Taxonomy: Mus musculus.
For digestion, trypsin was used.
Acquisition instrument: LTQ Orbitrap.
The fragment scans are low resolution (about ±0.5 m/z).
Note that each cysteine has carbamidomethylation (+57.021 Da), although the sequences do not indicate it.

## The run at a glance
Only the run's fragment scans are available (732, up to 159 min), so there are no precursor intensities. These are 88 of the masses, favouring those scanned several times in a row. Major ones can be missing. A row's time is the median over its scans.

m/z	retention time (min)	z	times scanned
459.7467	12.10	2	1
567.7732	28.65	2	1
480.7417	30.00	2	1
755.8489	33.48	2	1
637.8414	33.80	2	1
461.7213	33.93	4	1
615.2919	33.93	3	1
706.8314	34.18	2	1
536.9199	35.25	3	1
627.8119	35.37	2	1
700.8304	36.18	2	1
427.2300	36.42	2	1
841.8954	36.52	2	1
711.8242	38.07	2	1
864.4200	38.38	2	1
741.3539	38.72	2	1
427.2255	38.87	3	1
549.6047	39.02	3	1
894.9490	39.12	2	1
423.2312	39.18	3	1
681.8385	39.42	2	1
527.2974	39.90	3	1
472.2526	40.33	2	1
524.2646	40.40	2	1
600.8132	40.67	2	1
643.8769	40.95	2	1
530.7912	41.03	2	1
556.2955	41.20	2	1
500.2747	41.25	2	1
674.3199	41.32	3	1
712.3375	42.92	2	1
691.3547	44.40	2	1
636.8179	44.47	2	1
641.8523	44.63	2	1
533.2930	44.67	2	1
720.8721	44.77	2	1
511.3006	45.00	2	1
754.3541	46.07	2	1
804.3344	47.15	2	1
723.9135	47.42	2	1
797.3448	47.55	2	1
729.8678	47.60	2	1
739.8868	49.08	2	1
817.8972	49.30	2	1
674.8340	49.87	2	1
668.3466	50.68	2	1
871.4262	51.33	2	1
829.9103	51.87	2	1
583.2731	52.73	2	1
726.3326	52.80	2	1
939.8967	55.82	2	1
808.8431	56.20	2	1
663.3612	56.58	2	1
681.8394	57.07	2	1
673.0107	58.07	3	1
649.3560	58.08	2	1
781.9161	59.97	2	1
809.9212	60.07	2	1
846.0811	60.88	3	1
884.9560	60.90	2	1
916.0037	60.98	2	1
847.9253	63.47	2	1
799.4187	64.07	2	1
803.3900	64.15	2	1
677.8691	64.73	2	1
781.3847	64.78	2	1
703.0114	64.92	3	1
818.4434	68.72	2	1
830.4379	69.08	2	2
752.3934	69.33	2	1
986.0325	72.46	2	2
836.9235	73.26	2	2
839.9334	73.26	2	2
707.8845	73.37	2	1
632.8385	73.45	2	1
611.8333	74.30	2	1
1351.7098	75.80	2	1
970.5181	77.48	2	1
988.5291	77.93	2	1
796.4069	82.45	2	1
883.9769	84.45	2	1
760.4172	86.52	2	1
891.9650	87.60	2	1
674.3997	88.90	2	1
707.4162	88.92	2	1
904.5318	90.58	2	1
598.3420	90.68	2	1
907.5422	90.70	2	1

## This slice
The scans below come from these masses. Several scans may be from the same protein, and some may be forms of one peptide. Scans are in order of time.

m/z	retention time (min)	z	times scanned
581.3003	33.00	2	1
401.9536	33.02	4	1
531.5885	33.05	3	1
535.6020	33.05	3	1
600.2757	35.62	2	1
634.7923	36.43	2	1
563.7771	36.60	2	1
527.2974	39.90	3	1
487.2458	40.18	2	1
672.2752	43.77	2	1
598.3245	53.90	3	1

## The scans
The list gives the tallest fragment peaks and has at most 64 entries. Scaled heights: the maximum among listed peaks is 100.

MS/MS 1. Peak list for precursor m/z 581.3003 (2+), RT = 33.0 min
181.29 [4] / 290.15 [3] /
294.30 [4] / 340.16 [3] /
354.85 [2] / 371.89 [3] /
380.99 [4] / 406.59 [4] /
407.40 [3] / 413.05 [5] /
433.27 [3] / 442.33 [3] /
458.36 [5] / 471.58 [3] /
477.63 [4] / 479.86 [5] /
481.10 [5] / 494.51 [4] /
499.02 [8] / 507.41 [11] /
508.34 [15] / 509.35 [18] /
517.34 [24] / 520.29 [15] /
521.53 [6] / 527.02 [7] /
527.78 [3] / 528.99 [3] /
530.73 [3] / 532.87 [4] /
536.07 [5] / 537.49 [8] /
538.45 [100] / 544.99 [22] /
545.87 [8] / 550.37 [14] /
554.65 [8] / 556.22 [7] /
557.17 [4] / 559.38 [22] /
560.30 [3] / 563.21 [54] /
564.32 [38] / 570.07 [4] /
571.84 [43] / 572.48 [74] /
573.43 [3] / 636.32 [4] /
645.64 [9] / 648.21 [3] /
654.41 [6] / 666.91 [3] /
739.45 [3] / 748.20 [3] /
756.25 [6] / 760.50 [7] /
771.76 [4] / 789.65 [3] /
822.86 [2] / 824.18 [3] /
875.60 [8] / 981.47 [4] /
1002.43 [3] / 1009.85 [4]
Annotation: 181.29 (y1) | 294.30 (y2) | 508.34 (y4) | 645.64 (y5) | 760.50 (y6) | 875.60 (y7) | 517.34 (b6) | 654.41 (b7) | 981.47 (b10) | 636.32 (b7-H2O) | 572.48 (p-H2O^2)
Match: GAGTDDHTLIR(+6.02) - 99%
Protein: Annexin A5 (Anxa5, P48036)

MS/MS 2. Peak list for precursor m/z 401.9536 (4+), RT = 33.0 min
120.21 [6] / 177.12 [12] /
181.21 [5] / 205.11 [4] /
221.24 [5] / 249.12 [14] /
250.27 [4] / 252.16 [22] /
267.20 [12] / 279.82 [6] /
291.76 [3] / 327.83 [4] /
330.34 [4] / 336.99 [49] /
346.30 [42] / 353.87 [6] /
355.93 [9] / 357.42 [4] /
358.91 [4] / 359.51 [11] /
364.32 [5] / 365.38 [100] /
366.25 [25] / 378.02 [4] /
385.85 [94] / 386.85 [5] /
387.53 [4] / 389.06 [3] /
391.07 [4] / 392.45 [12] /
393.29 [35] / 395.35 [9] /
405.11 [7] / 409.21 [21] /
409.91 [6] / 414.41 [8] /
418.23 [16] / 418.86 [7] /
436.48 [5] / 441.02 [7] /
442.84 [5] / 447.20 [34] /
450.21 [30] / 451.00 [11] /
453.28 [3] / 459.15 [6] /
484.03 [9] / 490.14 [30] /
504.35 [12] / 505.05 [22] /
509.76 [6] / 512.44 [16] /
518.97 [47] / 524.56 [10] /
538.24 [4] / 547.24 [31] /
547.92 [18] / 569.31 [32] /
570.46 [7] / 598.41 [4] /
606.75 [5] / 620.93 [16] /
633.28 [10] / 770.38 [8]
Annotation: 181.21 (y1) | 252.16 (y2) | 365.38 (y3) | 512.44 (y4) | 569.31 (y5) | 353.87 (y6^2) | 418.23 (y7^2) | 524.56 (y9^2) | 447.20 (y11^3) | 490.14 (y12^3) | 267.20 (b2) | 770.38 (b6) | 385.85 (b6^2) | 450.21 (b7^2) | 518.97 (b8^2) | 346.30 (b8^3) | 547.24 (b9^2) | 620.93 (b10^2) | 414.41 (b10^3) | 249.12 (b2-H2O) | 120.21 (immonium F) | 366.25 (y3 isotope) | 570.46 (y5 isotope)
Match: HEER(+6.02)PDEHGFIAR(+6.02) - 99%
Protein: Heat shock protein beta-6 (Hspb6, Q5EBG6)

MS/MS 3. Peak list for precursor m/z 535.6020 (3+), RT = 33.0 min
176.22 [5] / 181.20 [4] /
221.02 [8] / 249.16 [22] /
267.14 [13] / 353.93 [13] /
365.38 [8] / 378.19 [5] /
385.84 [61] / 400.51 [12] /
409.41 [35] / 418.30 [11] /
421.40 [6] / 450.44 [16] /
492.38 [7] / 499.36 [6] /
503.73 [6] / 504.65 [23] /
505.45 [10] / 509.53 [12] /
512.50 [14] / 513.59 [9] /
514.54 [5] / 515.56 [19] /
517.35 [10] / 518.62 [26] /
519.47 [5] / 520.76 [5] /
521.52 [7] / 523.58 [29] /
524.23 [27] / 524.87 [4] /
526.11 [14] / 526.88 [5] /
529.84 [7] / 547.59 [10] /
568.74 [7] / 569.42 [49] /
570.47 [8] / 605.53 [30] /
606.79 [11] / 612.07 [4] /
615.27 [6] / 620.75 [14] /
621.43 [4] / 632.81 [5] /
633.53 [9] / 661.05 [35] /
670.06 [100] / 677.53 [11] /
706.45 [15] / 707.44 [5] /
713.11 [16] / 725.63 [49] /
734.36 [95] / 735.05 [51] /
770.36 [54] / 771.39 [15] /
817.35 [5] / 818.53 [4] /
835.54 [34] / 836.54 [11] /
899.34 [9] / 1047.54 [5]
Same neutral mass as scan 2, at another charge and at about the same time. Recurring here: that scan's b10^2, y1, y3, y4, y5, y6^2, y7^2 and y9^2.
Annotation: 181.20 (y1) | 365.38 (y3) | 512.50 (y4) | 569.42 (y5) | 706.45 (y6) | 353.93 (y6^2) | 835.54 (y7) | 418.30 (y7^2) | 1047.54 (y9) | 524.23 (y9^2) | 605.53 (y10^2) | 670.06 (y11^2) | 734.36 (y12^2) | 267.14 (b2) | 770.36 (b6) | 385.84 (b6^2) | 899.34 (b7) | 450.44 (b7^2) | 547.59 (b9^2) | 620.75 (b10^2) | 677.53 (b11^2) | 713.11 (b12^2) | 409.41 (y7-H2O^2) | 515.56 (y9-H2O^2) | 661.05 (y11-H2O^2) | 725.63 (y12-H2O^2) | 249.16 (b2-H2O) | 378.19 (b3-H2O) | 570.47 (y5 isotope) | 707.44 (y6 isotope) | 771.39 (b6 isotope) | 836.54 (y7 isotope)
Match: HEER(+6.02)PDEHGFIAR(+6.02) - 99%
Protein: Heat shock protein beta-6 (Hspb6, Q5EBG6)

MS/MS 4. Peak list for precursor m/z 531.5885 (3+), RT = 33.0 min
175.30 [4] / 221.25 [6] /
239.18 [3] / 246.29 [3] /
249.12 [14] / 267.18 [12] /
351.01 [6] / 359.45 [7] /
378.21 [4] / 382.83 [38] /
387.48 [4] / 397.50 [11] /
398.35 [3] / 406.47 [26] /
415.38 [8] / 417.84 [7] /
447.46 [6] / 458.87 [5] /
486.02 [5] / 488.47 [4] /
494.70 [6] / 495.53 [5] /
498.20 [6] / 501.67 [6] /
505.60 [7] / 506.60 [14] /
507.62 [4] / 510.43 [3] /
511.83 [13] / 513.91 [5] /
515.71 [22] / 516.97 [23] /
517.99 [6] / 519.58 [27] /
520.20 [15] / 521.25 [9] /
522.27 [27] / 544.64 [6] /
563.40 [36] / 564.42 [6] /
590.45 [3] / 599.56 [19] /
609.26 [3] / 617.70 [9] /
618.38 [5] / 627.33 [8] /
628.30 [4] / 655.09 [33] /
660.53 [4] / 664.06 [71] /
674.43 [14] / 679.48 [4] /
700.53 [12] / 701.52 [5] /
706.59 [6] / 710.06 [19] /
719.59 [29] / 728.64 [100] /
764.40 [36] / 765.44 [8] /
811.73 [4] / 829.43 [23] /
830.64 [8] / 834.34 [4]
Relative to scan 3, this peptide measures about 12.04 Da lighter. Recurring here: that scan's b2. Moved by the same mass, divided by the ion's charge: that scan's y10^2 to 599.56, y11^2 to 664.06, y12^2 to 728.64.
Annotation: 175.30 (y1) | 246.29 (y2) | 359.45 (y3) | 563.40 (y5) | 700.53 (y6) | 829.43 (y7) | 415.38 (y7^2) | 599.56 (y10^2) | 664.06 (y11^2) | 728.64 (y12^2) | 267.18 (b2) | 764.40 (b6) | 382.83 (b6^2) | 515.71 (b8^2) | 617.70 (b10^2) | 674.43 (b11^2) | 710.06 (b12^2) | 655.09 (y11-H2O^2) | 719.59 (y12-H2O^2) | 249.12 (b2-H2O) | 378.21 (b3-H2O) | 239.18 (a2) | 406.47 (y7-H2O^2 or b10-H2O^3) | 564.42 (y5 isotope) | 701.52 (y6 isotope) | 765.44 (b6 isotope)
Match: HEERPDEHGFIAR - 99%
Protein: Heat shock protein beta-6 (Hspb6, Q5EBG6)

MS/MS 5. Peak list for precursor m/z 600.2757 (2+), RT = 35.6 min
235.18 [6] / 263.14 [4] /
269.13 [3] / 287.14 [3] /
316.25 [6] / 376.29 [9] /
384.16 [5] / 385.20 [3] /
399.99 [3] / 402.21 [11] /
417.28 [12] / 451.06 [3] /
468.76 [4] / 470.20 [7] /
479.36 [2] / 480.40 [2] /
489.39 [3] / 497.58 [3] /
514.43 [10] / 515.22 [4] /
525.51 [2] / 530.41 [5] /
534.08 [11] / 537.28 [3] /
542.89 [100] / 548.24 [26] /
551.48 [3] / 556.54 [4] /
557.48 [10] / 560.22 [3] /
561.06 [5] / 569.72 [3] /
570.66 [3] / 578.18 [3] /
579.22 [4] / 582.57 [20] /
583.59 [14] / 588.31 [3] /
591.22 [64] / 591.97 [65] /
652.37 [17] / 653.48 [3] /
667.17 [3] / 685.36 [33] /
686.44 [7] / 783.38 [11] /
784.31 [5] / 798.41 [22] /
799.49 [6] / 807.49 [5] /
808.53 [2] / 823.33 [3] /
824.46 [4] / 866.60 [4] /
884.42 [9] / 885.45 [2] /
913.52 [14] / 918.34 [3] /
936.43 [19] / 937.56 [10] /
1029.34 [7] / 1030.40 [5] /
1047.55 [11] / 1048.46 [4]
Annotation: 316.25 (y2) | 417.28 (y3) | 548.24 (y4) | 685.36 (y5) | 798.41 (y6) | 913.52 (y7) | 514.43 (y8^2) | 542.89 (y9^2) | 287.14 (b3) | 402.21 (b4) | 652.37 (b6) | 783.38 (b7) | 884.42 (b8) | 1047.55 (b9) | 530.41 (y4-H2O) | 269.13 (b3-H2O) | 384.16 (b4-H2O) | 591.22 (p-H2O^2) | 653.48 (b6 isotope) | 686.44 (y5 isotope) | 784.31 (b7 isotope) | 799.49 (y6 isotope) | 885.45 (b8 isotope) | 1048.46 (b9 isotope)
Match: DGNDLHMTYK(+6.02) - 99%
Protein: DnaJ homolog subfamily A member 2 (Dnaja2, Q9QYJ0)

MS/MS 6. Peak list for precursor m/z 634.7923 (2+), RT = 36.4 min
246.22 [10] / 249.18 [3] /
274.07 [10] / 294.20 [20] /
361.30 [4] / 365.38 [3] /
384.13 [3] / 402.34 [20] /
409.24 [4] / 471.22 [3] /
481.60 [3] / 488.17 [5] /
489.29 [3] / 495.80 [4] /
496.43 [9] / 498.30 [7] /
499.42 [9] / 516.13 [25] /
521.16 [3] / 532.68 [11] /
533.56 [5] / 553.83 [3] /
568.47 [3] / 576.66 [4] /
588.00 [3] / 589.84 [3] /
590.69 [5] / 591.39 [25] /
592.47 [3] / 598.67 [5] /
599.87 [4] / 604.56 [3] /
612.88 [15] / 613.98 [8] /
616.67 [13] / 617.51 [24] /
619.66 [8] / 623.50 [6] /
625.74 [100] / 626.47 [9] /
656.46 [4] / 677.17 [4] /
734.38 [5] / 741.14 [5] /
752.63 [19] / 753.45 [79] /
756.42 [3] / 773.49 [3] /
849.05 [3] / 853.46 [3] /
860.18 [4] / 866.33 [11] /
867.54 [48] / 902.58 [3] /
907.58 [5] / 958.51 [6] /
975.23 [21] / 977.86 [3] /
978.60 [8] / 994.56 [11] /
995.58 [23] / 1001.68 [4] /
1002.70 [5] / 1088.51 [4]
Annotation: 294.20 (y2) | 409.24 (y3) | 496.43 (y4) | 656.46 (y5) | 753.45 (y6) | 867.54 (y7) | 995.58 (y8) | 274.07 (b2) | 402.34 (b3) | 516.13 (b4) | 773.49 (b6) | 975.23 (b8) | 1088.51 (b9) | 384.13 (b3-H2O) | 756.42 (b6-NH3) | 958.51 (b8-NH3) | 246.22 (a2) | 488.17 (a4) | 625.74 (p-H2O^2)
Match: CLQNPCSDIR(+6.02) - 99%
Protein: Stalled ribosome sensor GCN1 (Gcn1, E9PVA8)

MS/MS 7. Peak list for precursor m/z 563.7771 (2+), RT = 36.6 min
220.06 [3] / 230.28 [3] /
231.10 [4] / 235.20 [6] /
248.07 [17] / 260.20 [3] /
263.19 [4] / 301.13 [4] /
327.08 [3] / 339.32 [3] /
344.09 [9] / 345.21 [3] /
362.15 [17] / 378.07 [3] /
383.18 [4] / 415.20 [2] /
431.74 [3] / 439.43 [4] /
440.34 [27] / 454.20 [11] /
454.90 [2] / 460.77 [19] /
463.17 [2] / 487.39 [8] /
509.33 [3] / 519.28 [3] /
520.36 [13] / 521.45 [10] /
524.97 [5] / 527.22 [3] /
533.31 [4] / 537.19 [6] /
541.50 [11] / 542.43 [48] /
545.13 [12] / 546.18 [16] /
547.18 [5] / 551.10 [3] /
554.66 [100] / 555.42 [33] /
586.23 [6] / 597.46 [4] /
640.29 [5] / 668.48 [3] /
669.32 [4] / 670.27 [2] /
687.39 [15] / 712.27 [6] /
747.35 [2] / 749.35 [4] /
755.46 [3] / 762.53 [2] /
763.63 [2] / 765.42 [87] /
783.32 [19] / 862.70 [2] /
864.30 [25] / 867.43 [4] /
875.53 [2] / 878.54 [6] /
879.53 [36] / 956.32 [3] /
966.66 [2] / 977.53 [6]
Annotation: 339.32 (y3) | 440.34 (y4) | 668.48 (y6) | 765.42 (y7) | 879.53 (y8) | 248.07 (b2) | 362.15 (b3) | 687.39 (b6) | 875.53 (b8) | 235.20 (y2-NH3) | 747.35 (y7-H2O) | 344.09 (b3-H2O) | 669.32 (b6-H2O) | 220.06 (a2) | 554.66 (p-H2O^2)
Match: CSNPLDTSVK(+6.02) - 99%
Protein: CTP synthase 1 (Ctps1, P70698)

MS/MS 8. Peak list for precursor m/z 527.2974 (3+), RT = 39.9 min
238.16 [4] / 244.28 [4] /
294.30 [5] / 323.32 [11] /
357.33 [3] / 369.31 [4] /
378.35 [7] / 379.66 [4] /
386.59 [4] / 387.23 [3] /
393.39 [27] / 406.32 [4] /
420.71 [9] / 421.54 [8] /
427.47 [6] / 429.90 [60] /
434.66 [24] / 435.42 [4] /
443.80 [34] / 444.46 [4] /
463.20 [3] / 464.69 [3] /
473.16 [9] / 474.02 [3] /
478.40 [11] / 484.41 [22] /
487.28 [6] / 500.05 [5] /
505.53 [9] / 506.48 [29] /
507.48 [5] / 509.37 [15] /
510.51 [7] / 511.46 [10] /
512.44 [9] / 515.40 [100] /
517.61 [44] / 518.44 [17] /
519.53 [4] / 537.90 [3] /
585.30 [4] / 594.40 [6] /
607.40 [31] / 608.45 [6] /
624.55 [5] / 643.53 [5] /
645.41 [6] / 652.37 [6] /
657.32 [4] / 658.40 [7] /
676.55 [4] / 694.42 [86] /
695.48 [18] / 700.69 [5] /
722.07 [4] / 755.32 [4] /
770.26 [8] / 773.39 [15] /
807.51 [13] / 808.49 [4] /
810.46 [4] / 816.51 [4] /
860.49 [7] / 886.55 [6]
Annotation: 294.30 (y2) | 393.39 (y3) | 506.48 (y4) | 607.40 (y5) | 694.42 (y6) | 807.51 (y7) | 722.07 (y13^2) | 645.41 (b5) | 323.32 (b5^2) | 773.39 (b7) | 387.23 (b7^2) | 886.55 (b8) | 443.80 (b8^2) | 487.28 (b9^2) | 537.90 (b10^2) | 594.40 (b11^2) | 429.90 (b12^3) | 755.32 (b7-H2O) | 434.66 (b8-H2O^2) | 478.40 (b9-H2O^2) | 507.48 (y4 isotope) | 608.45 (y5 isotope) | 695.48 (y6 isotope) | 808.49 (y7 isotope)
Match: HEK(+6.02)EDGAISTIVLR(+6.02) - 99%
Protein: T-complex protein 1 subunit theta (Cct8, P42932)

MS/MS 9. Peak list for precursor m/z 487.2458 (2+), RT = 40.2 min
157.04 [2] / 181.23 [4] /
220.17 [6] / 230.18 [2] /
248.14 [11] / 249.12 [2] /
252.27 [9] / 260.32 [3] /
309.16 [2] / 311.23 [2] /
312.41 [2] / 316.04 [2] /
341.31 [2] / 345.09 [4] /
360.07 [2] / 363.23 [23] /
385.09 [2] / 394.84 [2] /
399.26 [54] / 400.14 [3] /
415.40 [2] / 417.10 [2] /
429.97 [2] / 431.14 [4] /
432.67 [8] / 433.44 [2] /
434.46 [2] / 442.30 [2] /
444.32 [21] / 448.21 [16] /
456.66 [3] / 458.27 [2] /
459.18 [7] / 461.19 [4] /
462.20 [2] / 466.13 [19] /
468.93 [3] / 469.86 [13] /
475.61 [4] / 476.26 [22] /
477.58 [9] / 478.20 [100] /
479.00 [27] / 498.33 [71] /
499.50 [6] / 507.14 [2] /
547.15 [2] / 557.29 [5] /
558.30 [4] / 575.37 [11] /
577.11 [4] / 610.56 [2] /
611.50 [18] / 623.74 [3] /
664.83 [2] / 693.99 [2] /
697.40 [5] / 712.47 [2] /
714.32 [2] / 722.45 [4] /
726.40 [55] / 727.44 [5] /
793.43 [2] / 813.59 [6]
Annotation: 181.23 (y1) | 252.27 (y2) | 399.26 (y3) | 498.33 (y4) | 611.50 (y5) | 726.40 (y6) | 813.59 (y7) | 248.14 (b2) | 363.23 (b3) | 476.26 (b4) | 575.37 (b5) | 722.45 (b6) | 793.43 (b7) | 230.18 (b2-H2O) | 345.09 (b3-H2O) | 458.27 (b4-H2O) | 557.29 (b5-H2O) | 220.17 (a2) | 478.20 (p-H2O^2) | 400.14 (y3 isotope) | 499.50 (y4 isotope) | 727.44 (y6 isotope)
Match: CSDIVFAR(+6.02) - 99%
Protein: Programmed cell death 6-interacting protein (Pdcd6ip, Q9WU78)

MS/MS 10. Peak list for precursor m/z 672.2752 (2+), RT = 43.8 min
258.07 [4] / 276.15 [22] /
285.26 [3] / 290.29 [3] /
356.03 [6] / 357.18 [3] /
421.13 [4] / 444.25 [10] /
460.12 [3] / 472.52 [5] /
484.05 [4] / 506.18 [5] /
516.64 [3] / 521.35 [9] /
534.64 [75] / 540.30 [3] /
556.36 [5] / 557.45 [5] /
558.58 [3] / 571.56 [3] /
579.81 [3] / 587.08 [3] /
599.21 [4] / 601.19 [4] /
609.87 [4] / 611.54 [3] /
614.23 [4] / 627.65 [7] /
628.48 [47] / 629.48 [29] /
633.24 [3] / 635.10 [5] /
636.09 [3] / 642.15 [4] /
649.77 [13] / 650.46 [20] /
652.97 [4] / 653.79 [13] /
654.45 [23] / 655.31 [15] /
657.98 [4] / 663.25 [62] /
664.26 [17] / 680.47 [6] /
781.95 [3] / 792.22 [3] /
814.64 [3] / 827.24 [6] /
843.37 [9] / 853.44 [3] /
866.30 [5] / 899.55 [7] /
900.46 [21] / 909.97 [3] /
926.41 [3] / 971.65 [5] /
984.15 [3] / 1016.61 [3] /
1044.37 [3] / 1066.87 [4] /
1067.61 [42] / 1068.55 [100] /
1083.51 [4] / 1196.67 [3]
Annotation: 680.47 (y5) | 843.37 (y6) | 900.46 (y7) | 1068.55 (y9) | 534.64 (y9^2) | 276.15 (b2) | 444.25 (b4) | 1044.37 (b9) | 258.07 (b2-H2O) | 663.25 (p-H2O^2)
Match: CDPAGYYCGFK(+6.02) - 99%
Protein: Proteasome subunit alpha type-6 (Psma6, Q9QUM9)

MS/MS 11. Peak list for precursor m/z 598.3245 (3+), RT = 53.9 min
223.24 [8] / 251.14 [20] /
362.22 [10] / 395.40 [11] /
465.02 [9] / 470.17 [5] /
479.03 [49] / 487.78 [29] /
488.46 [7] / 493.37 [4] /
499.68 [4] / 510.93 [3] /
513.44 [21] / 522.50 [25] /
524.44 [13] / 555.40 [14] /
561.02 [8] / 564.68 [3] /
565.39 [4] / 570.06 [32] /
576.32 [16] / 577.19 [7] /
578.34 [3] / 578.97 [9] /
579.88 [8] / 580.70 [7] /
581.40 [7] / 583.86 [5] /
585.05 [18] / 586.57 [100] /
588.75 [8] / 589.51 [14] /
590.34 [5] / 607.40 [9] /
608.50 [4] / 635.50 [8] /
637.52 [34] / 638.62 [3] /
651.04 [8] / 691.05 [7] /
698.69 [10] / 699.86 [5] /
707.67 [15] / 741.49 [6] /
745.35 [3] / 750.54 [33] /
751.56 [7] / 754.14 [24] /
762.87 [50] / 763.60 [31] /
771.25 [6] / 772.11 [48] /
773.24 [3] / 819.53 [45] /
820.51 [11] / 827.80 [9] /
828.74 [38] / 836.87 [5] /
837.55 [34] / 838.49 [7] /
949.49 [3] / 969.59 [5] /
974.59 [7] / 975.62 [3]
Annotation: 395.40 (y3) | 524.44 (y4) | 637.52 (y5) | 837.55 (y7) | 974.59 (y8) | 487.78 (y8^2) | 651.04 (y11^2) | 707.67 (y12^2) | 772.11 (y13^2) | 828.74 (y14^2) | 251.14 (b2) | 493.37 (b4) | 607.40 (b5) | 819.53 (b7) | 479.03 (b8^2) | 522.50 (b9^2) | 578.97 (b10^2) | 635.50 (b11^2) | 585.05 (y10-H2O^2) | 698.69 (y12-H2O^2) | 362.22 (b3-H2O) | 589.51 (b5-H2O) | 513.44 (b9-H2O^2) | 570.06 (b10-H2O^2) | 223.24 (a2) | 750.54 (y6 or b13^2) | 608.50 (b5 isotope) | 638.62 (y5 isotope) | 820.51 (b7 isotope) | 838.49 (y7 isotope) | 975.62 (y8 isotope)
Match: HLEINPDHSIIETLR(+6.02) - 99%
Protein: Heat shock protein HSP 90-alpha (Hsp90aa1, P07901)

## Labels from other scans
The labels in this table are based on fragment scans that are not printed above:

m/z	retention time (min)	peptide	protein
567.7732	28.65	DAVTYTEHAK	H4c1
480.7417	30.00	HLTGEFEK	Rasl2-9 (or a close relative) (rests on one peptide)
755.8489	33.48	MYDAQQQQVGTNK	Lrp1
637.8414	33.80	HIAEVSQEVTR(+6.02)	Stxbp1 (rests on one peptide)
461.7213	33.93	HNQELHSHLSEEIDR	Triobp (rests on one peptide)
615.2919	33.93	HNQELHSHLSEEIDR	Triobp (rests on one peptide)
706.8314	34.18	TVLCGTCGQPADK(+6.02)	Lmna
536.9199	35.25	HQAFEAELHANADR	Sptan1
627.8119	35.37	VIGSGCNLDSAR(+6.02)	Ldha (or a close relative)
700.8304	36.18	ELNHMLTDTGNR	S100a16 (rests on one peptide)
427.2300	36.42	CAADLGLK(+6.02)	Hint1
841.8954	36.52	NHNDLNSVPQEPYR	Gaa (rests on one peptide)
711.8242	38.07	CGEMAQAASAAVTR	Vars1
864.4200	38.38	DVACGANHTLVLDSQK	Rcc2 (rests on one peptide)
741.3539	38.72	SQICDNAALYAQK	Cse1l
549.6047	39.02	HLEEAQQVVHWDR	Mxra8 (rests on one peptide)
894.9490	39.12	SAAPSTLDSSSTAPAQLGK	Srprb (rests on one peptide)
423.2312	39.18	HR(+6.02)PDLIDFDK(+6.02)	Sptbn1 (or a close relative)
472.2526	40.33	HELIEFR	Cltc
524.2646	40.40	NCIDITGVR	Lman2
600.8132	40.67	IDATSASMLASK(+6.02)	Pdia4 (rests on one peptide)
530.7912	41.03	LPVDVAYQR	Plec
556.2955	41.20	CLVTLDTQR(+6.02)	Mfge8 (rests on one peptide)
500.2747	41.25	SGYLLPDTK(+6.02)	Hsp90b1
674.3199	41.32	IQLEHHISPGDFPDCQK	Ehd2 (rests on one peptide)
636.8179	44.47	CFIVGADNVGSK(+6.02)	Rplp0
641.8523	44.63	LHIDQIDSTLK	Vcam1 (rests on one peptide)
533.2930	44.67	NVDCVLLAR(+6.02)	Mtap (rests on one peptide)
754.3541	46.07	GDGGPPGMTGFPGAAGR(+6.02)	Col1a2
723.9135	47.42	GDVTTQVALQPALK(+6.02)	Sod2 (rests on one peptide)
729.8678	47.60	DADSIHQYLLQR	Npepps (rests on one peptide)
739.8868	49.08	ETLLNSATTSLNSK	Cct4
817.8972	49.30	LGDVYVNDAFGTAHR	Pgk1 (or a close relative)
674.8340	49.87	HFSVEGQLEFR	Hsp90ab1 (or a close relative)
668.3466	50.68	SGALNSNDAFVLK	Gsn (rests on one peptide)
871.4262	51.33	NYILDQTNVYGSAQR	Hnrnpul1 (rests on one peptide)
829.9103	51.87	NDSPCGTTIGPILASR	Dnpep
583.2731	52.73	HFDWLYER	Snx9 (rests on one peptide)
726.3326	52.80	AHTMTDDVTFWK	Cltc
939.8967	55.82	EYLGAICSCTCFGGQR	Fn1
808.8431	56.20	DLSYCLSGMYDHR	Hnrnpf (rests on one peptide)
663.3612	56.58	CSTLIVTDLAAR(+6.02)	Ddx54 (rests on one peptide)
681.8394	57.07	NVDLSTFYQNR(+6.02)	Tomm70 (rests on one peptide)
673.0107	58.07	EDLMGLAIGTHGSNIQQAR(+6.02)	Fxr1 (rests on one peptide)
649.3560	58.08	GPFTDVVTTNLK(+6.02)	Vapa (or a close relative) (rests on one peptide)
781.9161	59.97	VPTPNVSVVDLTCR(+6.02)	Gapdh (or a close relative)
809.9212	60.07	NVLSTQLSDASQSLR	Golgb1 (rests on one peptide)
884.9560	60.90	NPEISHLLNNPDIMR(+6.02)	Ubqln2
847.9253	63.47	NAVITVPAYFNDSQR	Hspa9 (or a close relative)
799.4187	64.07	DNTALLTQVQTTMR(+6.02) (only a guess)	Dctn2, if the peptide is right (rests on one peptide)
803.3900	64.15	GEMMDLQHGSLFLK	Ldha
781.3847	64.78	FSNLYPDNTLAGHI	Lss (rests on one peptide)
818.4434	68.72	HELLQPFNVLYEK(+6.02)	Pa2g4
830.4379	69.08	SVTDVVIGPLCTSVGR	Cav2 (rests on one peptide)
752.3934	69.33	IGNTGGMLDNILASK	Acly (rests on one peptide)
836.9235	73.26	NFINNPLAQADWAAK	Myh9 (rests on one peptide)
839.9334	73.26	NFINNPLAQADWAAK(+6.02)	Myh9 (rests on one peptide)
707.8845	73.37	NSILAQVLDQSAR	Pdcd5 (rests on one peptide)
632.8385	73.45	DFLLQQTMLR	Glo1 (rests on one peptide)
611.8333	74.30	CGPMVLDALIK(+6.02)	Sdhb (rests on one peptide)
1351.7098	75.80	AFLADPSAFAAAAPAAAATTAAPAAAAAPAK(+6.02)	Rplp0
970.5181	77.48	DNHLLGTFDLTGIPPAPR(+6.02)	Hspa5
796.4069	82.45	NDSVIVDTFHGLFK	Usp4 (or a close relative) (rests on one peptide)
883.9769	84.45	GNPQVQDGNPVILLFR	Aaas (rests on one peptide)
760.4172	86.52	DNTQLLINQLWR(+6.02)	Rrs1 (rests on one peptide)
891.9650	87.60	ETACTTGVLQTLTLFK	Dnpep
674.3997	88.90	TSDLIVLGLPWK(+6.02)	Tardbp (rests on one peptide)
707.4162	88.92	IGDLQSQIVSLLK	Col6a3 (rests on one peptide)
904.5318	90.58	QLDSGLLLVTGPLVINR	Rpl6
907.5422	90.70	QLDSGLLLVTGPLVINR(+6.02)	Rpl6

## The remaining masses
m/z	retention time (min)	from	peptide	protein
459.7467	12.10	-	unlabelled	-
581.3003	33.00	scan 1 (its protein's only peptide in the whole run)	GAGTDDHTLIR(+6.02)	Anxa5 (rests on one peptide)
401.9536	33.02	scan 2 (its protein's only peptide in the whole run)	HEER(+6.02)PDEHGFIAR(+6.02)	Hspb6 (rests on one peptide)
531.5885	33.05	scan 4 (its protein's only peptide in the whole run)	HEERPDEHGFIAR	Hspb6 (rests on one peptide)
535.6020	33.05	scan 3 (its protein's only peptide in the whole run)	HEER(+6.02)PDEHGFIAR(+6.02)	Hspb6 (rests on one peptide)
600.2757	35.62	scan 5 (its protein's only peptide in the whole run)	DGNDLHMTYK(+6.02)	Dnaja2 (rests on one peptide)
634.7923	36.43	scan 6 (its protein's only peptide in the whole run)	CLQNPCSDIR(+6.02)	Gcn1 (rests on one peptide)
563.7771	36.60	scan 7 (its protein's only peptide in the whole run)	CSNPLDTSVK(+6.02)	Ctps1 (rests on one peptide)
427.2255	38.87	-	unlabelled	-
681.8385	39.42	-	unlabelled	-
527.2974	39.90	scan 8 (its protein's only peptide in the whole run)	HEK(+6.02)EDGAISTIVLR(+6.02)	Cct8 (rests on one peptide)
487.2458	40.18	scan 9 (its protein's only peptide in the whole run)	CSDIVFAR(+6.02)	Pdcd6ip (rests on one peptide)
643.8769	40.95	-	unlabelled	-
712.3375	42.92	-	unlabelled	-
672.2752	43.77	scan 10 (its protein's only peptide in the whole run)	CDPAGYYCGFK(+6.02)	Psma6 (rests on one peptide)
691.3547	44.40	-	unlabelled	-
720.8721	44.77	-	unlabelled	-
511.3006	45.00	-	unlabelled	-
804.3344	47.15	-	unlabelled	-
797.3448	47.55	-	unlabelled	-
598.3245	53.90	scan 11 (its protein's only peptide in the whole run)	HLEINPDHSIIETLR(+6.02)	Hsp90aa1 (rests on one peptide)
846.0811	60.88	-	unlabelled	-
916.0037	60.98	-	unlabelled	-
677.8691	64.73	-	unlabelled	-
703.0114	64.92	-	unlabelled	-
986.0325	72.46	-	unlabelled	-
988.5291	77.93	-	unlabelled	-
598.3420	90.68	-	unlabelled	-